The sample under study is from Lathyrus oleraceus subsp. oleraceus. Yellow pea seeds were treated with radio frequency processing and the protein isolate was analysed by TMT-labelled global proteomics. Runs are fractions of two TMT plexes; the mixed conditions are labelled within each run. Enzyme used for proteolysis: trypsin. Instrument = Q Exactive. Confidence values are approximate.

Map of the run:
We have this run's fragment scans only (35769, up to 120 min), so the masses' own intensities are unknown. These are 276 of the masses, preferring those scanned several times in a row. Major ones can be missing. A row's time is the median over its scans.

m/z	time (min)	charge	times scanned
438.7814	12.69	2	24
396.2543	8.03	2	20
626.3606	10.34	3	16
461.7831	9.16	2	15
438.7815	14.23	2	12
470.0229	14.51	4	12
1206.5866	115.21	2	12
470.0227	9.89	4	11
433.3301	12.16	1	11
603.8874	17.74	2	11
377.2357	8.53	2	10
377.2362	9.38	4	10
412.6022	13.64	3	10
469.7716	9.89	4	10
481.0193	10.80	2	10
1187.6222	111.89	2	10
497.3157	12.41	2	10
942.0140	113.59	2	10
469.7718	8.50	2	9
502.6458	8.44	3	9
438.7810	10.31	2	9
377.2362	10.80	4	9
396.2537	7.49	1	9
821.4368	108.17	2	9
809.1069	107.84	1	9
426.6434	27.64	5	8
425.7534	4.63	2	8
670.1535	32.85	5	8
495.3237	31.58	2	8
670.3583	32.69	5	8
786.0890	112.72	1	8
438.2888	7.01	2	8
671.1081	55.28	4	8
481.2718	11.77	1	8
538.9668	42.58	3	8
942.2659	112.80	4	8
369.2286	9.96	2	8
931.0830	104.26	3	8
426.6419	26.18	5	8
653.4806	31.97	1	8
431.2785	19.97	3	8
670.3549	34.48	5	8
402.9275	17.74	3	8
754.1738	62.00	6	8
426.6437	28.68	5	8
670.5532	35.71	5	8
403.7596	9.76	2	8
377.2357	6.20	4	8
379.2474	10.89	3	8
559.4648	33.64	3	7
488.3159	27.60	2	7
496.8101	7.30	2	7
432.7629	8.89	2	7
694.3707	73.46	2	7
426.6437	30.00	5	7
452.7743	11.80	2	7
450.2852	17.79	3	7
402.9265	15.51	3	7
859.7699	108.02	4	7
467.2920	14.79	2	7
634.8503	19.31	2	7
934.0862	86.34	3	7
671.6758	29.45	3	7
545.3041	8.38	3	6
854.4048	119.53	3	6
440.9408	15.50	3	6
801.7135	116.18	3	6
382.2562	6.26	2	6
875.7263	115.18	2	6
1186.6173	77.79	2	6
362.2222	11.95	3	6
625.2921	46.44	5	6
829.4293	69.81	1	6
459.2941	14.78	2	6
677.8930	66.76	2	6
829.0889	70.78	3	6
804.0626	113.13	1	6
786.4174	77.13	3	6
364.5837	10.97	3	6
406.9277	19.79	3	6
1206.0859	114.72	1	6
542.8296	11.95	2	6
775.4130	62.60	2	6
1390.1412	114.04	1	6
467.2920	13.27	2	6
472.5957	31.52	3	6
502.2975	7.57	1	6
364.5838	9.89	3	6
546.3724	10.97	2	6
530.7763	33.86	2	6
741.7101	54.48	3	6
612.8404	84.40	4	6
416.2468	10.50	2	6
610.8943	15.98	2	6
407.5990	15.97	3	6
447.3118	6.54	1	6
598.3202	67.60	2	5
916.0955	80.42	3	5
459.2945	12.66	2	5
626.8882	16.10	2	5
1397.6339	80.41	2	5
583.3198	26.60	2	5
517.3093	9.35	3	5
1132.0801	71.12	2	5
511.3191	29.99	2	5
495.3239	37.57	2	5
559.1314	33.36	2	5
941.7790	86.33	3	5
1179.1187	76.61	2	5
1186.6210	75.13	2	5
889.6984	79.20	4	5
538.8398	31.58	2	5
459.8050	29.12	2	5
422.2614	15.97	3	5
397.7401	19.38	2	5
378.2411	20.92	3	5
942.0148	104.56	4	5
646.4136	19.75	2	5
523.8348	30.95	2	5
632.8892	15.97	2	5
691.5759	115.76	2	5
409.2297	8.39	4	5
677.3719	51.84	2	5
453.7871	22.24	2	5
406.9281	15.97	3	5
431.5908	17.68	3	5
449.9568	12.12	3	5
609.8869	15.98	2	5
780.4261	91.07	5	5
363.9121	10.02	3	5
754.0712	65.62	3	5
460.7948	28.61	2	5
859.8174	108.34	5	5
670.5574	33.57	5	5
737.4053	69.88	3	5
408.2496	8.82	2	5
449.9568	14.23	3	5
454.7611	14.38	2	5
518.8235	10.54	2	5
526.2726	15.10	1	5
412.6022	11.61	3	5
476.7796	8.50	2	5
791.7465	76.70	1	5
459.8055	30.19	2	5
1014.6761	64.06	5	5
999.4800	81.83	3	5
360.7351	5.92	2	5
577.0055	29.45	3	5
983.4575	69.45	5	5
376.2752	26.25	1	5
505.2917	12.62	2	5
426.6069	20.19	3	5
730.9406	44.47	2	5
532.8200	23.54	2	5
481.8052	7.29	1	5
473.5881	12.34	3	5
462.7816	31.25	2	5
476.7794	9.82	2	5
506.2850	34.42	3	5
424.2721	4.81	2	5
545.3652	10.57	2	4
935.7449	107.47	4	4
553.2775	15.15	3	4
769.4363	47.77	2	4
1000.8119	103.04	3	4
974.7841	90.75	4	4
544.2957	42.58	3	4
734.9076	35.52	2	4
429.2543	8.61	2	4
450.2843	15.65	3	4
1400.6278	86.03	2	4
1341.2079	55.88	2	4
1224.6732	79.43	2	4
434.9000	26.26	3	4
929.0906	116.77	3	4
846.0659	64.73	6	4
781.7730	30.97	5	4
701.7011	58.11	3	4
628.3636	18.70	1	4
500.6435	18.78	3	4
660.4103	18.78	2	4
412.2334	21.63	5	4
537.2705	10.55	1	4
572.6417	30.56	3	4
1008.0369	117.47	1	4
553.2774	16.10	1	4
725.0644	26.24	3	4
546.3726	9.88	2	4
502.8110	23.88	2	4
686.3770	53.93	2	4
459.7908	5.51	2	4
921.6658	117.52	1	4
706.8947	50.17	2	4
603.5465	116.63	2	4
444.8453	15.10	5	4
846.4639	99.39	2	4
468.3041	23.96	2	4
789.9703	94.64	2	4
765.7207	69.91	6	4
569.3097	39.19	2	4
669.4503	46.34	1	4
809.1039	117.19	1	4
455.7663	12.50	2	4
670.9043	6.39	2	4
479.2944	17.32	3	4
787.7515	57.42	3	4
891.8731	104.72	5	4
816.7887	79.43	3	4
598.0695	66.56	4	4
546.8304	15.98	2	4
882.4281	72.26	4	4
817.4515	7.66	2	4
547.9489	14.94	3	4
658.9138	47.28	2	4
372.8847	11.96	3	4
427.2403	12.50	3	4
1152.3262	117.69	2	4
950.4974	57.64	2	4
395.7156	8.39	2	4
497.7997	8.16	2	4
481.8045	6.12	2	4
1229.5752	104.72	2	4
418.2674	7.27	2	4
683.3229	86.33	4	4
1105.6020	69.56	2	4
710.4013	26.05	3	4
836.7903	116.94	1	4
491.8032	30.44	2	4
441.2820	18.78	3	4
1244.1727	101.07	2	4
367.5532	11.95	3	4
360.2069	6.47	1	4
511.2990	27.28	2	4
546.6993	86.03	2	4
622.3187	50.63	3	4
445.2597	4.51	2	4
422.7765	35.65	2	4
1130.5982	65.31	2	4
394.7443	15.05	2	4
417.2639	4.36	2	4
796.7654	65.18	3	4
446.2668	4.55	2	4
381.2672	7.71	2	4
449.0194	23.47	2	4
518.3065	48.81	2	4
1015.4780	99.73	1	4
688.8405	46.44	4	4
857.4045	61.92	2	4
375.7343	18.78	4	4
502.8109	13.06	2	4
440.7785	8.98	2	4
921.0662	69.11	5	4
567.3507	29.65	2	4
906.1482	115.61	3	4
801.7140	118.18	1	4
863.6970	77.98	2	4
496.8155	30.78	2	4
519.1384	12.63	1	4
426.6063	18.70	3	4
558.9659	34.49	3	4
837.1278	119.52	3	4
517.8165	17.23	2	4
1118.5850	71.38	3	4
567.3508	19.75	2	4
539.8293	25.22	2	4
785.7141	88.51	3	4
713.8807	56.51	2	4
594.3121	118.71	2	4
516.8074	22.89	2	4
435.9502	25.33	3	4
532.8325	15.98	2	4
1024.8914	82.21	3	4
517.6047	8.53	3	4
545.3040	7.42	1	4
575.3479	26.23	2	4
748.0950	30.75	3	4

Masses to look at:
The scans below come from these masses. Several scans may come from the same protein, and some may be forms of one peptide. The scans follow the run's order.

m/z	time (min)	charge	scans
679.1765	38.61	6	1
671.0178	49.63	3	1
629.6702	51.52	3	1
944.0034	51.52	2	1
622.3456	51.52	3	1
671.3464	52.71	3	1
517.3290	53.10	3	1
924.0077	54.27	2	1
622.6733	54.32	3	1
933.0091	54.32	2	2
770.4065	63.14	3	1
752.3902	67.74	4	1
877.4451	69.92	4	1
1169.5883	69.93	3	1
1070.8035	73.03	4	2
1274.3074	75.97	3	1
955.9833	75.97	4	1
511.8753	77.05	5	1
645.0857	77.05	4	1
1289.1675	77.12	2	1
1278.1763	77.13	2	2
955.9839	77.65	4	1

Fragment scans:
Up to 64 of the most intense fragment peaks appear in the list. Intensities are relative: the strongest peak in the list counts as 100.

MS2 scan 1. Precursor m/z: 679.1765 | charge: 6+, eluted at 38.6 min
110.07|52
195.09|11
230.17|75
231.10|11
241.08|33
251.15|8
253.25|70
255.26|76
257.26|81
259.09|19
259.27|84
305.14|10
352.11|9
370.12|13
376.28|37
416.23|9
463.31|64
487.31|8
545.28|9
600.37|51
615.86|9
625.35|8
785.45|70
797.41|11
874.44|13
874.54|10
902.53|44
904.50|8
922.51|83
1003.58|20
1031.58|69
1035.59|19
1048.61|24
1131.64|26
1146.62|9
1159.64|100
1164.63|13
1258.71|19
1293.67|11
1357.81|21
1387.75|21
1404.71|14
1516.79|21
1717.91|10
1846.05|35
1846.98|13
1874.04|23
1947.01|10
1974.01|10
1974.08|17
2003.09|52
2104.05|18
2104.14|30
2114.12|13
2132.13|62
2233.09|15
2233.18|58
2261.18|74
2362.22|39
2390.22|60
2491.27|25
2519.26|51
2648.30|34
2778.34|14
Best hit: [TMT6plex]-GEEK[TMT6plex]EQVEEK[TMT6plex]EEEEEEEEEIHGQHSK[TMT6plex] [0.99]
Source protein: Cupin type-1 domain-containing protein (KIW84_061704, A0A9D4W4Y0)
Annotated peaks: 1159.64 = b6, 922.51 = y6, 230.17 = cleaved tag, 2261.18 = b13, 785.45 = y5, 1031.58 = b5, 463.31 = y2, 2132.13 = b12, 2390.22 = b14, 2233.18 = a13, 110.07 = immonium H, 2003.09 = b11, 2519.26 = b15, 600.37 = y3, 902.53 = b4, 2362.22 = a14, 376.28 = y1, 1846.05 = a10, 2648.30 = b16, 241.08 = EE-H2O internal, 2104.14 = a12, 1131.64 = a6, 2491.27 = a15, 1874.04 = b10, 1516.79 = b9, 1387.75 = b8, 1003.58 = a5, 259.09 = EE internal, 1258.71 = b7, 1035.59 = y7, 1404.71 = y10-H2O, 2114.12 = b12-H2O, 1164.63 = y8, 195.09 = HG internal, 231.10 = EE-CO internal, 1293.67 = y9, 797.41 = b14^3, 874.54 = a4, 1146.62 = y8-H2O, 545.28 = b3, 416.23 = b2, 487.31 = EK[TMT6plex] internal, 625.35 = b10^3, 251.15 = IH internal, 904.50 = y6-H2O

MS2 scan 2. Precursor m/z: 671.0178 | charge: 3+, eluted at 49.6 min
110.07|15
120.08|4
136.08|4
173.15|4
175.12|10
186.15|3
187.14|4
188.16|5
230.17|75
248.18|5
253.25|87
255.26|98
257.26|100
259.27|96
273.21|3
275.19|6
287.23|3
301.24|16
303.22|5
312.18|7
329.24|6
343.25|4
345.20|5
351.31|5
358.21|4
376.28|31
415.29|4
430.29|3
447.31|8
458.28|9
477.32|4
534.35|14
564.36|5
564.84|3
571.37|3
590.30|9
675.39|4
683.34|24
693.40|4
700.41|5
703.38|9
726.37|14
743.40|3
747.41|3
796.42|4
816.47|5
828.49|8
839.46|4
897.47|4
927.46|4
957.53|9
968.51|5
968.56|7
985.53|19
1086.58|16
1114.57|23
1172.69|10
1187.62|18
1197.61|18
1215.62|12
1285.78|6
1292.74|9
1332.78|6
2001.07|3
Best hit: [+229.1629]-GRENGLEETIC[+45.9877]SAK[+229.1629] [0.90]
Source protein: Cupin type-1 domain-containing protein (KIW84_061704, A0A9D4W4Y0)
Annotated peaks: 230.17 = cleaved tag, 376.28 = y1, 683.34 = y4, 1114.57 = b8, 985.53 = b7, 1197.61 = b9-H2O, 1187.62 = a9, 1086.58 = a8, 534.35 = y3, 726.37 = b5-NH3, 1215.62 = b9, 957.53 = a7, 447.31 = y2, 968.51 = b7-NH3, 839.46 = b6-NH3, 796.42 = y5, 897.47 = y6, 430.29 = y2-NH3, 743.40 = b5

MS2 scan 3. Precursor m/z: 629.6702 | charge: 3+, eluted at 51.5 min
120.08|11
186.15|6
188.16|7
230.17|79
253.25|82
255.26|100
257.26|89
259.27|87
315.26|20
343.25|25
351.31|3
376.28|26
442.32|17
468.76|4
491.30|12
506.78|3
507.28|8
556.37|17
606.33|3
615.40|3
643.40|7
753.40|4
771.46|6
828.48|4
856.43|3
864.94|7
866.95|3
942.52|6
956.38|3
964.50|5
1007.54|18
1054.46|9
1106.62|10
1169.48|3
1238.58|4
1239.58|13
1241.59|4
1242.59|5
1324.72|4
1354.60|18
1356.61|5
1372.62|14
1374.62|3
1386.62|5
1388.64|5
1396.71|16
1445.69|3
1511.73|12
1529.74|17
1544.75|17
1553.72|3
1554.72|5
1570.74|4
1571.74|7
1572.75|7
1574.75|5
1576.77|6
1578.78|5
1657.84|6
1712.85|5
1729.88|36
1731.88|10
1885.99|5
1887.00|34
Best hit: no reliable match

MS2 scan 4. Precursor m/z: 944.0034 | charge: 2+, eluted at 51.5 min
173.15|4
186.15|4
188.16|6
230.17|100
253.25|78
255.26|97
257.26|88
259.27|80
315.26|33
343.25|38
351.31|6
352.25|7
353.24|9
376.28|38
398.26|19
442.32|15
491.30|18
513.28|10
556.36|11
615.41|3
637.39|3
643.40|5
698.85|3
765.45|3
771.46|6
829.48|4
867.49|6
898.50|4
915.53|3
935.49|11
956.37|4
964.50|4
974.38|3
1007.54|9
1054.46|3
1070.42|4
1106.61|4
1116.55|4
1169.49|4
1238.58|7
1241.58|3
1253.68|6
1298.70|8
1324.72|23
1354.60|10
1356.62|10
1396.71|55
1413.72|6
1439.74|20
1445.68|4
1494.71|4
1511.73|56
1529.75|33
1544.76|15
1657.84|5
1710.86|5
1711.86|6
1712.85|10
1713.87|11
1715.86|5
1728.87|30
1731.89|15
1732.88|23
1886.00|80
Best hit: [TMT6plex]-IVNSQGNAVFDDK[TMT6plex], carrying a sodium ion in place of a proton (+21.982 Da) at an undetermined site [0.90]
Source protein: Cupin type-1 domain-containing protein (KIW84_061704, A0A9D4W4Y0)
Annotated peaks: 230.17 = cleaved tag, 1511.73 = b12, 1396.71 = b11, 376.28 = y1, 343.25 = b1, 315.26 = a1, 491.30 = y2, 442.32 = b2, 1544.76 = y12, 556.36 = b3, 935.49 = p-NH3^2, 771.46 = b5, 643.40 = b4, 1116.55 = y8, 1445.68 = y11, 1494.71 = b12-NH3, 615.41 = a4

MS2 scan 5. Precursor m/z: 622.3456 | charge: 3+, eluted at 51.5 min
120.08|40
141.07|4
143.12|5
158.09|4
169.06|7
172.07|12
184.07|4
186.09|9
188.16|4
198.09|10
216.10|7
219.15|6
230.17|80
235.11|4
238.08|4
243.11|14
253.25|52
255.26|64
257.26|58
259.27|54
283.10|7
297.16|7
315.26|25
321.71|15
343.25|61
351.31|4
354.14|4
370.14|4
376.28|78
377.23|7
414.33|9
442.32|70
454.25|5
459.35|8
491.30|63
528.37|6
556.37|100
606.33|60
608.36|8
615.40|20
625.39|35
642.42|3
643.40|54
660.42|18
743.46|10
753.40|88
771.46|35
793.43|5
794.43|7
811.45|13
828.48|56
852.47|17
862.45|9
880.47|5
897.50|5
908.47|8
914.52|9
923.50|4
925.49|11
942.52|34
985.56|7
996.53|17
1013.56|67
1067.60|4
Compared with scan 4, the neutral mass is about 21.98 Da lighter. Recurring here: that scan's b1, b2, b3, b4, b5, y1 and y2.
Best hit: [TMT6plex]-IVNSQGNAVFDDK[TMT6plex] [0.99]
Source protein: Cupin type-1 domain-containing protein (KIW84_061704, A0A9D4W4Y0)
Annotated peaks: 556.37 = b3, 753.40 = y4, 230.17 = cleaved tag, 376.28 = y1, 442.32 = b2, 1013.56 = b8, 491.30 = y2, 343.25 = b1, 606.33 = y3, 828.48 = b6, 643.40 = b4, 120.08 = immonium F, 771.46 = b5, 625.39 = b4-H2O, 942.52 = b7, 315.26 = a1, 615.40 = a4, 852.47 = y5, 996.53 = b8-NH3, 243.11 = GNA internal, 811.45 = b6-NH3, 172.07 = GN internal, 925.49 = b7-NH3, 198.09 = SQ-H2O internal, 743.46 = a5, 186.09 = QG internal, 414.33 = a2, 914.52 = a7, 985.56 = a8, 216.10 = SQ internal, 528.37 = a3, 158.09 = QG-CO internal, 923.50 = y6

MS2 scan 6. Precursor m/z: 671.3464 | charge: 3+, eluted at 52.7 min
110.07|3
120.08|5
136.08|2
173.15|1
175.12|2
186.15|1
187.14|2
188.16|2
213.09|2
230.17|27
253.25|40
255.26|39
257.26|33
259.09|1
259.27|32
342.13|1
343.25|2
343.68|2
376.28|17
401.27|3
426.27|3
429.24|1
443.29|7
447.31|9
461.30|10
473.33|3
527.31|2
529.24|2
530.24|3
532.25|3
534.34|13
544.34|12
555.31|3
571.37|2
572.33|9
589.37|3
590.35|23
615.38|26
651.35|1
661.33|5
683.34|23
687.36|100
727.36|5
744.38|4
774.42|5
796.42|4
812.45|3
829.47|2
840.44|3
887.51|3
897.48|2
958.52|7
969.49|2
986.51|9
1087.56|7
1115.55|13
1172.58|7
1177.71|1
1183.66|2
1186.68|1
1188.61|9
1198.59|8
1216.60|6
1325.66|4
Relative to scan 2, the neutral mass is about 0.99 Da heavier. Recurring here: scan 2's y1, y2, y3, y4, y5 and y6. Shifted by that mass: that scan's b5 to 744.38, b7 to 986.51, b8 to 1115.55, b9 to 1216.60.
Best hit: [+229.1629]-GREN[+0.9840]GLEETIC[+45.9877]SAK[+229.1629] [0.90]
Source protein: Cupin type-1 domain-containing protein (KIW84_061704, A0A9D4W4Y0)
Annotated peaks: 687.36 = b4, 230.17 = cleaved tag, 683.34 = y4, 376.28 = y1, 1115.55 = b8, 534.34 = y3, 544.34 = a3, 1188.61 = a9, 986.51 = b7, 447.31 = y2, 1198.59 = b9-H2O, 958.52 = a7, 1087.56 = a8, 443.29 = b2, 1216.60 = b9, 727.36 = b5-NH3, 1325.66 = y10, 796.42 = y5, 744.38 = b5, 555.31 = b3-NH3, 840.44 = b6-NH3, 426.27 = b2-NH3, 897.48 = y6, 969.49 = b7-NH3, 429.24 = b6^2, 259.09 = EE internal

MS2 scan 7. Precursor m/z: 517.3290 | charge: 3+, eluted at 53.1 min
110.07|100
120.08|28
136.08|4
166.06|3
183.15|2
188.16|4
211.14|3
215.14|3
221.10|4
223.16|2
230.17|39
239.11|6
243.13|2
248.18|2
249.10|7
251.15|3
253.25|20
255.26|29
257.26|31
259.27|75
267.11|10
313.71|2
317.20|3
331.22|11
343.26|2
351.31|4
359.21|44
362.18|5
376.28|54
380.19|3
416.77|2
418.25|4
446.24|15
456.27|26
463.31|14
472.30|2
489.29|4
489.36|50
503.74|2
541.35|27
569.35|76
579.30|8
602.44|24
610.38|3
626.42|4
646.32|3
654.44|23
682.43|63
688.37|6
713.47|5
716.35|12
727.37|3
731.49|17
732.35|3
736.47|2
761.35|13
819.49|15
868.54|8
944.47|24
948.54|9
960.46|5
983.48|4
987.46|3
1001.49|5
Best hit: [TMT6plex]-EPLIHEIIK[TMT6plex] [0.99]
Source protein: Cupin type-1 domain-containing protein (KIW84_061704, A0A9D4W4Y0)
Annotated peaks: 110.07 = immonium H, 569.35 = b3, 682.43 = b4, 376.28 = y1, 489.36 = y2, 359.21 = b1, 230.17 = cleaved tag, 541.35 = a3, 456.27 = b2, 602.44 = y3, 654.44 = a4, 731.49 = y4, 819.49 = b5, 331.22 = a1, 267.11 = HE internal, 948.54 = b6, 868.54 = y5, 249.10 = HE-H2O internal, 239.11 = HE-CO internal, 713.47 = y4-H2O, 362.18 = IHE-H2O internal, 251.15 = IH internal, 215.14 = EI-CO internal, 211.14 = PL internal, 380.19 = IHE internal, 223.16 = IH-CO internal, 183.15 = PL-CO internal, 243.13 = EI internal

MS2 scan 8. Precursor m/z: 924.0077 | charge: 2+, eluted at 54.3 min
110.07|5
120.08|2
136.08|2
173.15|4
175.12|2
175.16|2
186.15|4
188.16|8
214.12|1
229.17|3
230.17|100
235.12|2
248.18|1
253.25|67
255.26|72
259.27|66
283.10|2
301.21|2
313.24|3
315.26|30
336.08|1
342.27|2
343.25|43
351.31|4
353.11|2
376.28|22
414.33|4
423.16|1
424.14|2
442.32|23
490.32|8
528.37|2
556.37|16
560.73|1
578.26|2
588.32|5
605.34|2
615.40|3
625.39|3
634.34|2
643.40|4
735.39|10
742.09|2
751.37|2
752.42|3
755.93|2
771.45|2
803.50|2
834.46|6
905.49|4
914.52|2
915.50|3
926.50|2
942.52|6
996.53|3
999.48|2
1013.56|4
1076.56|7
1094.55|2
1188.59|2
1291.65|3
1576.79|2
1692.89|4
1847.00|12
Best hit: [TMT6plex]-IVNSQGNAVFD[Dehydrated]DK[TMT6plex] [0.45]; [TMT6plex]-IVNSQGNAVFDD[Dehydrated]K[TMT6plex] [0.45]
Source protein: Cupin type-1 domain-containing protein (KIW84_061704, A0A9D4W4Y0)
Annotated peaks (top candidate): 230.17 = cleaved tag, 343.25 = b1, 315.26 = a1, 442.32 = b2, 376.28 = y1, 556.37 = b3, 1847.00 = p, 735.39 = y4, 1076.56 = y8, 834.46 = y5, 942.52 = b7, 588.32 = y3, 905.49 = y6, 1013.56 = b8, 643.40 = b4, 414.33 = a2, 1291.65 = y10, 625.39 = b4-H2O, 615.40 = a4, 915.50 = p-NH3^2, 996.53 = b8-NH3, 914.52 = a7, 771.45 = b5, 528.37 = a3, 120.08 = immonium F

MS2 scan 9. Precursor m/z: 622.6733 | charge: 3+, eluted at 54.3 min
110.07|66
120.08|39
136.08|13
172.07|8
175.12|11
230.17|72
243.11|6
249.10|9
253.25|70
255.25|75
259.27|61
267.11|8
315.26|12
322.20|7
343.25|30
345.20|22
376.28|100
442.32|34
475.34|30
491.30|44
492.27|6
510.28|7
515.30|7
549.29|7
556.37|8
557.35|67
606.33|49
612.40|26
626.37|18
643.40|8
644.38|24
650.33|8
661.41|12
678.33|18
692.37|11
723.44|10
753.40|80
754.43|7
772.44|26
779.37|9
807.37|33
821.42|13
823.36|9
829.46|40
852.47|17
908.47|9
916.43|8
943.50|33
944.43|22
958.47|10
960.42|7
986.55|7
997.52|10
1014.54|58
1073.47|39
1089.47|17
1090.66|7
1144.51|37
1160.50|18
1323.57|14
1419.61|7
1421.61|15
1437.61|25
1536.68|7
Against scan 5, this peptide measures about 0.98 Da heavier. The peaks in common include scan 5's b1, b2, y1, y2, y3, y4 and y5. Moved by the same mass: that scan's b3 to 557.35, b4 to 644.38, b5 to 772.44, b6 to 829.46, b7 to 943.50.
Best hit: [TMT6plex]-IVN[Deamidated]SQGNAVFDDK[TMT6plex] [0.98]
Source protein: Cupin type-1 domain-containing protein (KIW84_061704, A0A9D4W4Y0)
Annotated peaks: 376.28 = y1, 753.40 = y4, 230.17 = cleaved tag, 557.35 = b3, 1014.54 = b8, 606.33 = y3, 491.30 = y2, 829.46 = b6, 120.08 = immonium F, 442.32 = b2, 943.50 = b7, 343.25 = b1, 772.44 = b5, 644.38 = b4, 626.37 = b4-H2O, 852.47 = y5, 315.26 = a1, 997.52 = b8-NH3, 172.07 = GN internal, 754.43 = b5-H2O, 510.28 = y7-H2O^2, 986.55 = a8, 243.11 = GNA internal

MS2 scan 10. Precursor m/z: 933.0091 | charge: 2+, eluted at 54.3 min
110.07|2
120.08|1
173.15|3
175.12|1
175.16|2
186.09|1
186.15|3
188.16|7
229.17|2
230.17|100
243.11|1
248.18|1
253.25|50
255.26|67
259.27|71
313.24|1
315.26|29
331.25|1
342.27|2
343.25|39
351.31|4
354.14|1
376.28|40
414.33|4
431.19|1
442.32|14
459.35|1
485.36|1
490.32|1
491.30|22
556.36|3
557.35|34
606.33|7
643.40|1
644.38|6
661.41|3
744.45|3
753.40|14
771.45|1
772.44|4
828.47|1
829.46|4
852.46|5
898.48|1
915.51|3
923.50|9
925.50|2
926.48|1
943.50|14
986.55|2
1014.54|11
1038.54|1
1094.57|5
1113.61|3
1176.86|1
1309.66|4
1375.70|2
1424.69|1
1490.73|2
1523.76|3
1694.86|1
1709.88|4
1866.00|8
Same neutral mass as scan 5, at another charge, but 3 min later. The peaks in common include scan 5's b5, b6, y1, y2, y3, y4, y5 and y6.
Best hit: [TMT6plex]-IVNSQGNAVFDDK[TMT6plex] [0.99]
Source protein: Cupin type-1 domain-containing protein (KIW84_061704, A0A9D4W4Y0)
Annotated peaks: 230.17 = cleaved tag, 376.28 = y1, 343.25 = b1, 315.26 = a1, 491.30 = y2, 442.32 = b2, 753.40 = y4, 923.50 = y6, 606.33 = y3, 852.46 = y5, 1094.57 = y8, 1309.66 = y10, 414.33 = a2, 556.36 = b3, 925.50 = b7-NH3, 643.40 = b4, 243.11 = GNA internal, 771.45 = b5, 828.47 = b6, 120.08 = immonium F

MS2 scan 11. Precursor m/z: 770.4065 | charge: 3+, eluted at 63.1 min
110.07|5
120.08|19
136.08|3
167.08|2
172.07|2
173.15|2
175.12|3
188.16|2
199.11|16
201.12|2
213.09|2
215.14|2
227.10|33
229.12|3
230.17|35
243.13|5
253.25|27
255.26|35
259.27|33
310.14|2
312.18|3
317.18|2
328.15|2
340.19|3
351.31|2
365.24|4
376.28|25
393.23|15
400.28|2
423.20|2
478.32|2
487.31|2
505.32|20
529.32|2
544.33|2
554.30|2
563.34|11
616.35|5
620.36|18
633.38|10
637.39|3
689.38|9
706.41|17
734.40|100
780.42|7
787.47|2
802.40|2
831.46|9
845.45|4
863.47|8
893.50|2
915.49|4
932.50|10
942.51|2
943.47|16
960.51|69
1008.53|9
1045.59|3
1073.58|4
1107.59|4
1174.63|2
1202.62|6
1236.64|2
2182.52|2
Best hit: [TMT6plex]-YLGGNPEIEFPETQEK[TMT6plex] [0.99]
Source protein: Cupin type-1 domain-containing protein (KIW84_061704, A0A9D4W4Y0)
Annotated peaks: 734.40 = b5, 230.17 = cleaved tag, 227.10 = PE internal, 376.28 = y1, 505.32 = y2, 120.08 = immonium F, 620.36 = b4, 706.41 = a5, 199.11 = PE-CO internal, 943.47 = b7-NH3, 393.23 = b1, 563.34 = b3, 633.38 = y3, 831.46 = b6, 863.47 = y5, 1202.62 = b9, 616.35 = y3-NH3, 243.13 = EI internal, 365.24 = a1, 1073.58 = b8, 845.45 = y5-H2O, 1107.59 = y7, 340.19 = PEI internal, 136.08 = immonium Y, 1045.59 = a8, 215.14 = EI-CO internal, 478.32 = a2, 328.15 = PET internal, 487.31 = y2-H2O, 554.30 = y7^2, 310.14 = PET-H2O internal, 1174.63 = a9, 172.07 = GN internal, 1236.64 = y8, 942.51 = y6-H2O

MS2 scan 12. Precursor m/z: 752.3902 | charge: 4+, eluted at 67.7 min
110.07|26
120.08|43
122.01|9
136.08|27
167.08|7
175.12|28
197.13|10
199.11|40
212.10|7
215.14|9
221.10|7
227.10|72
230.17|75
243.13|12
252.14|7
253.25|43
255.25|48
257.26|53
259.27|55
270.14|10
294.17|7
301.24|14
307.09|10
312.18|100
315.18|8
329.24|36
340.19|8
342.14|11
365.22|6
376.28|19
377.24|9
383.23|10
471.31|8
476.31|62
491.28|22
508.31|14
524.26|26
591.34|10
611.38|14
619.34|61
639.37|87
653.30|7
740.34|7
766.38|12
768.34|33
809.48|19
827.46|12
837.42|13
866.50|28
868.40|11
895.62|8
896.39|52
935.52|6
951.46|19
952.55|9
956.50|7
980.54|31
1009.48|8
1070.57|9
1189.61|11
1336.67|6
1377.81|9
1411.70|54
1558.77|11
Best hit: [TMT6plex]-VFYLGGNPEIEFPETQEK[TMT6plex]QHEG [0.99]
Source protein: Cupin type-1 domain-containing protein (KIW84_061704, A0A9D4W4Y0)
Annotated peaks: 639.37 = b3, 230.17 = cleaved tag, 476.31 = b2, 1411.70 = y10, 120.08 = immonium F, 329.24 = b1, 980.54 = b7, 866.50 = b6, 136.08 = immonium Y, 110.07 = immonium H, 809.48 = b5, 301.24 = a1, 611.38 = a3, 827.46 = y5, 342.14 = y3, 1558.77 = y11, 1189.61 = b9-NH3, 952.55 = a7, 340.19 = PEI internal, 956.50 = y6

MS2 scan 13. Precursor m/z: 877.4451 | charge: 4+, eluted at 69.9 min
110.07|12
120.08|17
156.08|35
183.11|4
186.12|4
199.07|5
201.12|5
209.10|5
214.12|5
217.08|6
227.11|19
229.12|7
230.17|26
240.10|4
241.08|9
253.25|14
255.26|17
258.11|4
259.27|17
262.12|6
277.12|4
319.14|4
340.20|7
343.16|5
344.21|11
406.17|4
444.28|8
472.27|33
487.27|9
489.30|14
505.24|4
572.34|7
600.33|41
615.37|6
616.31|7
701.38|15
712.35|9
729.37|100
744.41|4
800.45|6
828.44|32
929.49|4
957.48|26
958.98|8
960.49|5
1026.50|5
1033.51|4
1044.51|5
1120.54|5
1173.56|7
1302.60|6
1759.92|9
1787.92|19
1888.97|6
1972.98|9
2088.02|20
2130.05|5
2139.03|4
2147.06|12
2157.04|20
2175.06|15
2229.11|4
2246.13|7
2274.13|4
Best hit: [TMT6plex]-GGQQEVESEEQK[TMT6plex]EGNSVLSGFNVEFLAH [0.99]
Source protein: Cupin type-1 domain-containing protein (KIW84_061704, A0A9D4W4Y0)
Annotated peaks: 729.37 = b5, 600.33 = b4, 156.08 = y1, 472.27 = b3, 828.44 = b6, 230.17 = cleaved tag, 957.48 = b7, 2157.04 = b16-H2O, 2088.02 = b15, 227.11 = y2, 1787.92 = b12, 120.08 = immonium F, 2175.06 = b16, 701.38 = a5, 2147.06 = a16, 110.07 = immonium H, 344.21 = b2, 487.27 = y4, 1759.92 = a12, 712.35 = b5-NH3, 444.28 = a3, 958.98 = b13^2, 340.20 = y3, 2246.13 = a17, 229.12 = EV internal, 616.31 = y5, 572.34 = a4, 1173.56 = b9, 800.45 = a6, 262.12 = FN internal, 217.08 = ES internal, 615.37 = EQK[TMT6plex] internal, 1302.60 = b10, 1120.54 = y10, 199.07 = ES-H2O internal, 1044.51 = b8, 209.10 = y2-H2O, 214.12 = NV internal, 201.12 = LS internal, 343.16 = NVE internal, 1026.50 = b8-H2O, 2274.13 = b17, 319.14 = GFN internal, 1033.51 = y9, 258.11 = QE internal, 406.17 = SGFN internal, 183.11 = LS-H2O internal, 240.10 = QE-H2O internal, 929.49 = a7, 744.41 = EEQK[TMT6plex] internal, 186.12 = NV-CO internal, 277.12 = EF internal

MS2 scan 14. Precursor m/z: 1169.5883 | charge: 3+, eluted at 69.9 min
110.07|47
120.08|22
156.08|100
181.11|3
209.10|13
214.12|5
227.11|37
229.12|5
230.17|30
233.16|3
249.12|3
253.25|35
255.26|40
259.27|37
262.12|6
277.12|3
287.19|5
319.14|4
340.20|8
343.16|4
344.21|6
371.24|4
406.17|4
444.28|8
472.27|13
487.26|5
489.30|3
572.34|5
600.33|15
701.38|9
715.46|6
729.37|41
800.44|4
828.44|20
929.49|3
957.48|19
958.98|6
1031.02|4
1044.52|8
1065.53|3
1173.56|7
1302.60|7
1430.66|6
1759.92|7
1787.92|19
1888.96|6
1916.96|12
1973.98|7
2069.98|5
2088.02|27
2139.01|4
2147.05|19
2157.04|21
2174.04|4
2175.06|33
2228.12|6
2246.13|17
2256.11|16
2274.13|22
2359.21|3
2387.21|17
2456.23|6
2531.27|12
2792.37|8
The same neutral mass as scan 13, in a different charge state and at about the same time. Recurring here: scan 13's b13^2, b15, b16, b17, y1, y2, y3 and y4.
Best hit: [TMT6plex]-GGQQEVESEEQK[TMT6plex]EGNSVLSGFNVEFLAH [0.99]
Source protein: Cupin type-1 domain-containing protein (KIW84_061704, A0A9D4W4Y0)
Annotated peaks: 156.08 = y1, 110.07 = immonium H, 729.37 = b5, 227.11 = y2, 2175.06 = b16, 230.17 = cleaved tag, 2088.02 = b15, 120.08 = immonium F, 2274.13 = b17, 2157.04 = b16-H2O, 828.44 = b6, 957.48 = b7, 2147.05 = a16, 1787.92 = b12, 2246.13 = a17, 2387.21 = b18, 2256.11 = b17-H2O, 600.33 = b4, 209.10 = y2-H2O, 472.27 = b3, 2531.27 = b20, 1916.96 = b13, 701.38 = a5, 2792.37 = b22, 340.20 = y3, 1044.52 = b8, 444.28 = a3, 1973.98 = b14, 1302.60 = b10, 1173.56 = b9, 1759.92 = a12, 1888.96 = a13, 1430.66 = b11, 344.21 = b2, 262.12 = FN internal, 2456.23 = b19-H2O, 958.98 = b13^2, 287.19 = b1, 214.12 = NV internal, 229.12 = EV internal, 487.26 = y4, 572.34 = a4, 406.17 = SGFN internal, 800.44 = a6, 343.16 = NVE internal, 319.14 = GFN internal, 277.12 = EF internal, 249.12 = EF-CO internal, 2359.21 = a18, 929.49 = a7

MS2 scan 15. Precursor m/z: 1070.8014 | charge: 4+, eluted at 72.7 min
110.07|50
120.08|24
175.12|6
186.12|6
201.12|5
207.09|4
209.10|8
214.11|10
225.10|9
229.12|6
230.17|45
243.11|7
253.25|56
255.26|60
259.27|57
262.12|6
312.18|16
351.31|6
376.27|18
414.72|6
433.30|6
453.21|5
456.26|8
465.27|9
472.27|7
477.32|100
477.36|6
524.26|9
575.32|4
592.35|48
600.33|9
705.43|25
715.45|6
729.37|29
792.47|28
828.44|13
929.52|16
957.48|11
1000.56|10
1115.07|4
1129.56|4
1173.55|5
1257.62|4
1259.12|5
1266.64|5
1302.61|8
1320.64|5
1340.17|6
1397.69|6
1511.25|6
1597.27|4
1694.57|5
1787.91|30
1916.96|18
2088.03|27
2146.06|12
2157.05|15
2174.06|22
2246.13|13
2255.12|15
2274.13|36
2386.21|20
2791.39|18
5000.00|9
Compared with scan 13, this peptide measures about 773.43 Da heavier. Recurring here: scan 13's b5, b6, b7, b9, b10, b12, b15 and b17. Shifted by that mass: scan 13's y1 to 929.52 (y6 here), y2 to 1000.56 (y7 here).
Best hit: [TMT6plex]-GGQQEVESEEQK[TMT6plex]EGNSVLSGFNVEFLAHSLN[Deamidated]TK[TMT6plex] [0.99]
Source protein: Cupin type-1 domain-containing protein (KIW84_061704, A0A9D4W4Y0)
Annotated peaks: 477.32 = y2, 110.07 = immonium H, 592.35 = y3, 230.17 = cleaved tag, 2274.13 = b17, 1787.91 = b12, 729.37 = b5, 792.47 = y5, 2088.03 = b15, 705.43 = y4, 120.08 = immonium F, 376.27 = y1, 1916.96 = b13, 929.52 = y6, 2157.05 = b16-H2O, 2246.13 = a17, 828.44 = b6, 957.48 = b7, 1000.56 = y7, 225.10 = HS internal, 600.33 = b4, 465.27 = y6^2, 456.26 = y6-H2O^2, 209.10 = AH internal, 1302.61 = b10, 472.27 = b3, 262.12 = FN internal, 229.12 = EV internal, 1173.55 = b9, 453.21 = HSLN[Deamidated] internal, 201.12 = LS internal, 575.32 = y3-NH3, 207.09 = HS-H2O internal, 1257.62 = b20-NH3^2

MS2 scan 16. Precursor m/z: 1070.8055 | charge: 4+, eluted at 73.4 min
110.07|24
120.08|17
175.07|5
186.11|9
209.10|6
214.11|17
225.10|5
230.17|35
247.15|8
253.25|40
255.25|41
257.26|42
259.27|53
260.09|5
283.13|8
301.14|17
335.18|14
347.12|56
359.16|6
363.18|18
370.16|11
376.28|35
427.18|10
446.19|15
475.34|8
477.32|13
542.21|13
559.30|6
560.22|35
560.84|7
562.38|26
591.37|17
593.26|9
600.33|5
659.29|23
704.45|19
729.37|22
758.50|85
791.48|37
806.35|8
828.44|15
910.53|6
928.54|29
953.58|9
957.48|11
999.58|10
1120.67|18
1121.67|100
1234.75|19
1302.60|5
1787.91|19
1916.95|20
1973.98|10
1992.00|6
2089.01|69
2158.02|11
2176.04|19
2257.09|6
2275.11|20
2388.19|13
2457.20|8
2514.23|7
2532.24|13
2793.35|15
The same precursor as scan 15. A modification may sit on another residue here, which would move the fragments between the two sites. Shared peaks include that scan's b5, b6, b7, b10, b12, b13, y1 and y2.
Best hit: [TMT6plex]-GGQQEVESEEQK[TMT6plex]EGN[Deamidated]SVLSGFNVEFLAHSLNTK[TMT6plex] [0.95]
Source protein: Cupin type-1 domain-containing protein (KIW84_061704, A0A9D4W4Y0)
Annotated peaks: 2089.01 = b15, 791.48 = y5, 376.28 = y1, 230.17 = cleaved tag, 928.54 = y6, 110.07 = immonium H, 729.37 = b5, 2275.11 = b17, 1916.95 = b13, 2176.04 = b16, 1787.91 = b12, 704.45 = y4, 591.37 = y3, 120.08 = immonium F, 828.44 = b6, 2793.35 = b22, 477.32 = y2, 2532.24 = b20, 2388.19 = b18, 957.48 = b7, 2158.02 = b16-H2O, 999.58 = y7, 1973.98 = b14, 2457.20 = b19-H2O, 2514.23 = b20-H2O, 910.53 = y6-H2O, 359.16 = GN[Deamidated]SV internal, 2257.09 = b17-H2O, 260.09 = GN[Deamidated]S internal, 1302.60 = b10, 600.33 = b4

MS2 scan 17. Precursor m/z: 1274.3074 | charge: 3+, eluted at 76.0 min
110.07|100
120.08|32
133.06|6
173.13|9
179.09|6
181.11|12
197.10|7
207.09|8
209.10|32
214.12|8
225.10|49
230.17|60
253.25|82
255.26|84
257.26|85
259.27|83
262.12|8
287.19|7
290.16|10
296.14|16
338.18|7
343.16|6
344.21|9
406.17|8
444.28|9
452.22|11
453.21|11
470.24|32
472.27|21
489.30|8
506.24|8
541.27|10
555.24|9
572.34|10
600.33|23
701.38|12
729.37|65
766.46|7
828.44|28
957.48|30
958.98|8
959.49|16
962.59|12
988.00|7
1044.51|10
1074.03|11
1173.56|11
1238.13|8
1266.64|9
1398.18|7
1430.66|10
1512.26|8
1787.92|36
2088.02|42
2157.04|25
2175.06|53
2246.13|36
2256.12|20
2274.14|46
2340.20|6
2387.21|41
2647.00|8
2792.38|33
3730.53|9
Compared with scan 13, the neutral mass is about 314.15 Da heavier. Recurring here: that scan's b7, b8, b9, b12, b13^2, b15, b16 and b17. Moved by the same mass: that scan's y1 to 470.24 (y4 here), y2 to 541.27 (y5 here).
Best hit: [TMT6plex]-GGQQEVESEEQK[TMT6plex]EGNSVLSGFNVEFLAHSLN [0.99]
Source protein: Cupin type-1 domain-containing protein (KIW84_061704, A0A9D4W4Y0)
Annotated peaks: 110.07 = immonium H, 729.37 = b5, 230.17 = cleaved tag, 2175.06 = b16, 225.10 = HS internal, 2274.14 = b17, 2088.02 = b15, 2387.21 = b18, 1787.92 = b12, 2246.13 = a17, 2792.38 = b22, 209.10 = AH internal, 470.24 = y4, 120.08 = immonium F, 957.48 = b7, 828.44 = b6, 2157.04 = b16-H2O, 600.33 = b4, 472.27 = b3, 2256.12 = b17-H2O, 296.14 = AHS internal, 701.38 = a5, 181.11 = AH-CO internal, 1173.56 = b9, 453.21 = y4-NH3, 452.22 = y4-H2O, 1044.51 = b8, 1430.66 = b11, 541.27 = y5, 572.34 = a4, 444.28 = a3, 344.21 = b2, 262.12 = FN internal, 958.98 = b13^2, 207.09 = HS-H2O internal, 214.12 = NV internal, 406.17 = SGFN internal, 338.18 = HSL internal, 287.19 = b1, 197.10 = HS-CO internal, 343.16 = NVE internal, 133.06 = y1

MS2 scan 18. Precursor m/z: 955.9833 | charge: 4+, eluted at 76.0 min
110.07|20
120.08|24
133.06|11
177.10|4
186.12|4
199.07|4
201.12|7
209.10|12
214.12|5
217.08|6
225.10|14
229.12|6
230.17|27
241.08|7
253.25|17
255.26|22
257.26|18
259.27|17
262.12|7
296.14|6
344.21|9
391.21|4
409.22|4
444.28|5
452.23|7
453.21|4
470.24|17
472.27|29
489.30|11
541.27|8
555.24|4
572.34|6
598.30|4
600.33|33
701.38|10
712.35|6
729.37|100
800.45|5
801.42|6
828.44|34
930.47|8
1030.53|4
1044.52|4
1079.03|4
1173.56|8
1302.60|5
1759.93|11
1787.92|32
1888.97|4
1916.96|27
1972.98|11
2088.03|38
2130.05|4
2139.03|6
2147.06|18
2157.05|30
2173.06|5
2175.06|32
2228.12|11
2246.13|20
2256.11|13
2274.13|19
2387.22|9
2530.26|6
The same neutral mass as scan 17, at another charge and at about the same time. The peaks in common include that scan's b12, b15, b16, b17, b18, y1, y4 and y5.
Best hit: [TMT6plex]-GGQQEVESEEQK[TMT6plex]EGNSVLSGFNVEFLAHSLN [0.99]
Source protein: Cupin type-1 domain-containing protein (KIW84_061704, A0A9D4W4Y0)
Annotated peaks: 729.37 = b5, 2088.03 = b15, 828.44 = b6, 600.33 = b4, 2175.06 = b16, 1787.92 = b12, 2157.05 = b16-H2O, 472.27 = b3, 1916.96 = b13, 230.17 = cleaved tag, 120.08 = immonium F, 110.07 = immonium H, 2246.13 = a17, 2274.13 = b17, 2147.06 = a16, 470.24 = y4, 225.10 = HS internal, 2256.11 = b17-H2O, 209.10 = AH internal, 1759.93 = a12, 133.06 = y1, 701.38 = a5, 2387.22 = b18, 344.21 = b2, 1173.56 = b9, 930.47 = y8, 541.27 = y5, 452.23 = y4-H2O, 262.12 = FN internal, 201.12 = LS internal, 217.08 = ES internal, 296.14 = AHS internal, 712.35 = b5-NH3, 229.12 = y2-NH3, 801.42 = y7, 572.34 = a4, 214.12 = NV internal, 800.45 = a6, 1302.60 = b10, 444.28 = a3, 409.22 = LAHS internal, 1888.97 = a13, 186.12 = NV-CO internal, 199.07 = ES-H2O internal, 453.21 = y4-NH3, 1044.52 = b8, 1079.03 = b16-H2O^2

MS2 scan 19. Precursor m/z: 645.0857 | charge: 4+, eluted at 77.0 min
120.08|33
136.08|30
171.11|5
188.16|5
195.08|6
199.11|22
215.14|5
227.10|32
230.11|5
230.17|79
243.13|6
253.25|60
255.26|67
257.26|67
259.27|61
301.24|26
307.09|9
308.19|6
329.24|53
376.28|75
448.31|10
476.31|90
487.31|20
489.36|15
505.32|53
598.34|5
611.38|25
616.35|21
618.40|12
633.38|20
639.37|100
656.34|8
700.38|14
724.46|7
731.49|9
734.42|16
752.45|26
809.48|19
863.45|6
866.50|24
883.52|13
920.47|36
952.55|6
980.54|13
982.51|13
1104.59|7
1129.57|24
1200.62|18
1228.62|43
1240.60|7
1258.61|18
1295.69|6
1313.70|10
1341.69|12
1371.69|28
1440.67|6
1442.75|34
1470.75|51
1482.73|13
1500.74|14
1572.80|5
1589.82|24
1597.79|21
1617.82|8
Relative to scan 11, the neutral mass is about 268.12 Da heavier. The peaks in common include scan 11's y1, y2 and y3. Moved by the same mass: that scan's b8 to 1341.69 (b10 here), b9 to 1470.75 (b11 here).
Best hit: [TMT6plex]-VFYLGGNPEIEFPETQEK[TMT6plex] + a sodium ion in place of a proton (+21.982 Da) (site open) [0.90]
Source protein: Cupin type-1 domain-containing protein (KIW84_061704, A0A9D4W4Y0)
Annotated peaks: 639.37 = b3, 476.31 = b2, 230.17 = cleaved tag, 376.28 = y1, 329.24 = b1, 505.32 = y2, 1470.75 = b11, 1228.62 = b9, 1442.75 = a11, 120.08 = immonium F, 227.10 = PE internal, 136.08 = immonium Y, 301.24 = a1, 752.45 = b4, 611.38 = a3, 1589.82 = a12, 866.50 = b6, 199.11 = PE-CO internal, 616.35 = y3-NH3, 1597.79 = y11, 633.38 = y3, 487.31 = y2-H2O, 809.48 = b5, 1200.62 = a9, 734.42 = y4, 1500.74 = y10, 1482.73 = y10-H2O, 980.54 = b7, 1341.69 = b10, 448.31 = a2, 1313.70 = a10, 1617.82 = b12, 724.46 = a4, 308.19 = y3-H2O^2, 243.13 = IE internal, 952.55 = a7, 230.11 = TQ internal, 171.11 = LG internal, 215.14 = IE-CO internal

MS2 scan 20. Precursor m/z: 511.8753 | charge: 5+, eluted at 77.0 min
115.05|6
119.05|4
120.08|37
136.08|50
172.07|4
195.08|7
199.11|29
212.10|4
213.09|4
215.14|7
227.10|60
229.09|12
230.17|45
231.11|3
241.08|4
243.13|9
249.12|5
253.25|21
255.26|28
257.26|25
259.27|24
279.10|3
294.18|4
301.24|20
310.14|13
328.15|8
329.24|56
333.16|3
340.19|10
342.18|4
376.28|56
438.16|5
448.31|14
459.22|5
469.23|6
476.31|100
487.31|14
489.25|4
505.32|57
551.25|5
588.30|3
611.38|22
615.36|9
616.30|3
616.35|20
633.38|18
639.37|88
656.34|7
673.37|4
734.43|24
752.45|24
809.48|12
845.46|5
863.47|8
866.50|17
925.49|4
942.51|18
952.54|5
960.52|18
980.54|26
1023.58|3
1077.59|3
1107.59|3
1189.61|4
Relative to scan 19, the neutral mass is about 21.97 Da lighter. The peaks in common include that scan's b4, b5, b6, b7, y1, y2, y3 and y4.
Best hit: [TMT6plex]-VFYLGGNPEIEFPETQEK[TMT6plex] [0.99]
Source protein: Cupin type-1 domain-containing protein (KIW84_061704, A0A9D4W4Y0)
Annotated peaks: 476.31 = b2, 639.37 = b3, 227.10 = PE internal, 505.32 = y2, 329.24 = b1, 376.28 = y1, 136.08 = immonium Y, 230.17 = cleaved tag, 120.08 = immonium F, 199.11 = PE-CO internal, 980.54 = b7, 752.45 = b4, 734.43 = y4, 611.38 = a3, 301.24 = a1, 616.35 = y3-NH3, 942.51 = y6-H2O, 960.52 = y6, 633.38 = y3, 866.50 = b6, 487.31 = y2-H2O, 448.31 = a2, 310.14 = PET-H2O internal, 809.48 = b5, 229.09 = GGN internal, 340.19 = PEI internal, 615.36 = y3-H2O, 243.13 = EI internal, 863.47 = y5, 328.15 = PET internal, 215.14 = EI-CO internal, 469.23 = PEIE internal, 115.05 = GG internal, 952.54 = a7, 845.46 = y5-H2O, 172.07 = GN internal, 342.18 = LGGN internal, 212.10 = NP internal, 1189.61 = b9-NH3, 616.30 = PEIEF internal, 1077.59 = b8, 1107.59 = y7

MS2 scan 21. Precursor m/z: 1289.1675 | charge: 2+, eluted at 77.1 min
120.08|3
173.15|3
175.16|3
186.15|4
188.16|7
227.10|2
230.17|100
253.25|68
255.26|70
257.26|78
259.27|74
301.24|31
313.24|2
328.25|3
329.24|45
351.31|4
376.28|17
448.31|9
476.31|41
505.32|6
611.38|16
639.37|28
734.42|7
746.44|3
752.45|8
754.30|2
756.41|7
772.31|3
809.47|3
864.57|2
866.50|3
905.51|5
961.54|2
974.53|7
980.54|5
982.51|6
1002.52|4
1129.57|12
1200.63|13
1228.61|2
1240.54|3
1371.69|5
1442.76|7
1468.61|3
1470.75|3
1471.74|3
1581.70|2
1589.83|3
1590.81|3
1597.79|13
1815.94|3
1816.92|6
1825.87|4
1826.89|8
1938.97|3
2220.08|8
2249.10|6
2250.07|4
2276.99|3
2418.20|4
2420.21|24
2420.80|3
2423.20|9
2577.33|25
Same neutral mass as scan 19, in a different charge state and at about the same time. A modification may sit on another residue here, which would move the fragments between the two sites. Shared peaks include scan 19's b4, b5, b6, b7, y1, y2, y4 and y11.
Best hit: [TMT6plex]-VFYLGGNPEIEFPETQEK[TMT6plex] with a sodium ion in place of a proton (+21.982 Da); the site is not settled [0.90]
Source protein: Cupin type-1 domain-containing protein (KIW84_061704, A0A9D4W4Y0)
Annotated peaks: 230.17 = cleaved tag, 329.24 = b1, 476.31 = b2, 301.24 = a1, 639.37 = b3, 2577.33 = p, 376.28 = y1, 611.38 = a3, 1597.79 = y11, 1129.57 = y7, 448.31 = a2, 752.45 = b4, 1826.89 = b14-NH3, 734.42 = y4, 505.32 = y2, 982.51 = y6, 2249.10 = y17, 980.54 = b7, 1371.69 = y9, 1825.87 = y14, 1938.97 = y15, 809.47 = b5, 866.50 = b6, 120.08 = immonium F

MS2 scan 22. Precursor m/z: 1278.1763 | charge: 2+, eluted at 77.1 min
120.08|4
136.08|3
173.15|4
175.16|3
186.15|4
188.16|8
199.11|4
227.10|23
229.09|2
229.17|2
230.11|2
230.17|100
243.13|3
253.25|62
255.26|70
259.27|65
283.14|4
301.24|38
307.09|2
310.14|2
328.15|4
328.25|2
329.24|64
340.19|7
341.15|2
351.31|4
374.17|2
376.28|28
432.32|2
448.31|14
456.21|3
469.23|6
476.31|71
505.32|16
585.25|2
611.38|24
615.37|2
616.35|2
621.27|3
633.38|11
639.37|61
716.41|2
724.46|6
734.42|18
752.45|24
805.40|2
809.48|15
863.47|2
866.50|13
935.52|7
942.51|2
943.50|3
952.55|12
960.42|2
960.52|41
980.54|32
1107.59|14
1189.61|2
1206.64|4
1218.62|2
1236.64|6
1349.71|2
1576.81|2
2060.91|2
The same neutral mass as scan 20, at another charge and at about the same time. The peaks in common include scan 20's b7, y1, y2, y3, y4, y5, y6 and y7.
Best hit: [TMT6plex]-VFYLGGNPEIEFPETQEK[TMT6plex] [0.99]
Source protein: Cupin type-1 domain-containing protein (KIW84_061704, A0A9D4W4Y0)
Annotated peaks: 230.17 = cleaved tag, 476.31 = b2, 329.24 = b1, 639.37 = b3, 960.52 = y6, 301.24 = a1, 980.54 = b7, 376.28 = y1, 752.45 = b4, 611.38 = a3, 227.10 = PE internal, 734.42 = y4, 505.32 = y2, 809.48 = b5, 448.31 = a2, 1107.59 = y7, 866.50 = b6, 952.55 = a7, 633.38 = y3, 340.19 = PEI internal, 1236.64 = y8, 724.46 = a4, 469.23 = PEIE internal, 328.15 = PET internal, 120.08 = immonium F, 1206.64 = b9, 199.11 = PE-CO internal, 943.50 = y6-NH3, 136.08 = immonium Y, 456.21 = PETQ internal, 243.13 = EI internal, 942.51 = y6-H2O, 230.11 = TQ internal, 341.15 = NPE internal, 863.47 = y5, 585.25 = PETQE internal, 716.41 = y4-H2O, 616.35 = y3-NH3, 310.14 = PET-H2O internal, 1189.61 = b9-NH3, 374.17 = EFP internal, 229.09 = GGN internal, 615.37 = y3-H2O, 1349.71 = y9, 1218.62 = y8-H2O

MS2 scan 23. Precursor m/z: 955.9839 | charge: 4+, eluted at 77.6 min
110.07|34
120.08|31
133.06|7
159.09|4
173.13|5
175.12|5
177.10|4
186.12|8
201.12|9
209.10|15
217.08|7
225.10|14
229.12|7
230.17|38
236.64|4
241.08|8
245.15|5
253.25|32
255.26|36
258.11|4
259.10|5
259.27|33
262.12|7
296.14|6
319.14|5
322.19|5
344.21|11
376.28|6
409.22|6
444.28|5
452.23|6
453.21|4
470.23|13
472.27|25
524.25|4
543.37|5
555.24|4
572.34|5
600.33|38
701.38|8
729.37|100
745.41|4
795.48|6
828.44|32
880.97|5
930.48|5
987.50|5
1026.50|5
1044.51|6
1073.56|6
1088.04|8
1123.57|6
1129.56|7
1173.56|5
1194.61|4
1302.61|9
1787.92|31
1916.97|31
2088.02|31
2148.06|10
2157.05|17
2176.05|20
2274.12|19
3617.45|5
Same precursor as scan 18, but 2 min later. The peaks in common include that scan's b10, b12, b13, b15, b17, y1, y4 and y8.
Best hit: [TMT6plex]-GGQQEVESEEQK[TMT6plex]EGNSVLSGFNVEFLAHSLN [0.99]
Source protein: Cupin type-1 domain-containing protein (KIW84_061704, A0A9D4W4Y0)
Annotated peaks: 729.37 = b5, 230.17 = cleaved tag, 600.33 = b4, 110.07 = immonium H, 828.44 = b6, 120.08 = immonium F, 2088.02 = b15, 1916.97 = b13, 1787.92 = b12, 472.27 = b3, 2274.12 = b17, 2157.05 = b16-H2O, 209.10 = AH internal, 225.10 = HS internal, 470.23 = y4, 344.21 = b2, 1302.61 = b10, 201.12 = LS internal, 701.38 = a5, 1088.04 = b16^2, 229.12 = y2-NH3, 217.08 = ES internal, 262.12 = FN internal, 133.06 = y1, 296.14 = AHS internal, 409.22 = LAHS internal, 1044.51 = b8, 452.23 = y4-H2O, 444.28 = a3, 1173.56 = b9, 319.14 = GFN internal, 1026.50 = b8-H2O, 322.19 = LAH internal, 930.48 = y8, 173.13 = LS-CO internal, 987.50 = b14^2, 572.34 = a4, 453.21 = y4-NH3, 524.25 = y5-NH3, 258.11 = QE internal

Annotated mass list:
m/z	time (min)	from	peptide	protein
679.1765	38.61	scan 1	[TMT6plex]-GEEK[TMT6plex]EQVEEK[TMT6plex]EEEEEEEEEIHGQHSK[TMT6plex]	Cupin type-1 domain-containing protein (A0A9D4W4Y0)
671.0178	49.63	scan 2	[+229.1629]-GRENGLEETIC[+45.9877]SAK[+229.1629]	Cupin type-1 domain-containing protein (A0A9D4W4Y0)
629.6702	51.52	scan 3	not assigned	-
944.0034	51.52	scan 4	[TMT6plex]-IVNSQGNAVFDDK[TMT6plex] + a sodium ion in place of a proton (+21.982 Da) (site open)	Cupin type-1 domain-containing protein (A0A9D4W4Y0)
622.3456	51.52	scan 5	[TMT6plex]-IVNSQGNAVFDDK[TMT6plex]	Cupin type-1 domain-containing protein (A0A9D4W4Y0)
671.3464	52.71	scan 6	[+229.1629]-GREN[+0.9840]GLEETIC[+45.9877]SAK[+229.1629]	Cupin type-1 domain-containing protein (A0A9D4W4Y0)
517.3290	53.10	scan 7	[TMT6plex]-EPLIHEIIK[TMT6plex]	Cupin type-1 domain-containing protein (A0A9D4W4Y0)
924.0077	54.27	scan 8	[TMT6plex]-IVNSQGNAVFD[Dehydrated]DK[TMT6plex] (site uncertain)	Cupin type-1 domain-containing protein (A0A9D4W4Y0)
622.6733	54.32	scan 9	[TMT6plex]-IVN[Deamidated]SQGNAVFDDK[TMT6plex]	Cupin type-1 domain-containing protein (A0A9D4W4Y0)
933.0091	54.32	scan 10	[TMT6plex]-IVNSQGNAVFDDK[TMT6plex]	Cupin type-1 domain-containing protein (A0A9D4W4Y0)
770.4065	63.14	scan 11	[TMT6plex]-YLGGNPEIEFPETQEK[TMT6plex]	Cupin type-1 domain-containing protein (A0A9D4W4Y0)
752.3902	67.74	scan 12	[TMT6plex]-VFYLGGNPEIEFPETQEK[TMT6plex]QHEG	Cupin type-1 domain-containing protein (A0A9D4W4Y0)
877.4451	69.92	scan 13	[TMT6plex]-GGQQEVESEEQK[TMT6plex]EGNSVLSGFNVEFLAH	Cupin type-1 domain-containing protein (A0A9D4W4Y0)
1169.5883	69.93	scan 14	[TMT6plex]-GGQQEVESEEQK[TMT6plex]EGNSVLSGFNVEFLAH	Cupin type-1 domain-containing protein (A0A9D4W4Y0)
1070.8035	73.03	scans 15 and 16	[TMT6plex]-GGQQEVESEEQK[TMT6plex]EGNSVLSGFNVEFLAHSLN[Deamidated]TK[TMT6plex]	Cupin type-1 domain-containing protein (A0A9D4W4Y0)
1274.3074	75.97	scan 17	[TMT6plex]-GGQQEVESEEQK[TMT6plex]EGNSVLSGFNVEFLAHSLN	Cupin type-1 domain-containing protein (A0A9D4W4Y0)
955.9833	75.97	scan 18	[TMT6plex]-GGQQEVESEEQK[TMT6plex]EGNSVLSGFNVEFLAHSLN	Cupin type-1 domain-containing protein (A0A9D4W4Y0)
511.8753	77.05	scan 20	[TMT6plex]-VFYLGGNPEIEFPETQEK[TMT6plex]	Cupin type-1 domain-containing protein (A0A9D4W4Y0)
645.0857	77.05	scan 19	[TMT6plex]-VFYLGGNPEIEFPETQEK[TMT6plex], carrying a sodium ion in place of a proton (+21.982 Da) at an undetermined site	Cupin type-1 domain-containing protein (A0A9D4W4Y0)
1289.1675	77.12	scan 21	[TMT6plex]-VFYLGGNPEIEFPETQEK[TMT6plex] plus a sodium ion in place of a proton (+21.982 Da), site not determined	Cupin type-1 domain-containing protein (A0A9D4W4Y0)
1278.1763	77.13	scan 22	[TMT6plex]-VFYLGGNPEIEFPETQEK[TMT6plex]	Cupin type-1 domain-containing protein (A0A9D4W4Y0)
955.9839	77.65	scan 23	[TMT6plex]-GGQQEVESEEQK[TMT6plex]EGNSVLSGFNVEFLAHSLN	Cupin type-1 domain-containing protein (A0A9D4W4Y0)

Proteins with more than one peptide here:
- Scans 1, 2, 4, 5, 6, 7, 8, 9, 10, 11, 12, 13, 14, 15, 16, 17, 18, 19, 20, 21, 22 and 23: 10 peptides of Cupin type-1 domain-containing protein (KIW84_061704, A0A9D4W4Y0). These scans cover residues 186-207, 220-252, 341-349, 366-405 and 478-490 of its 572 residues.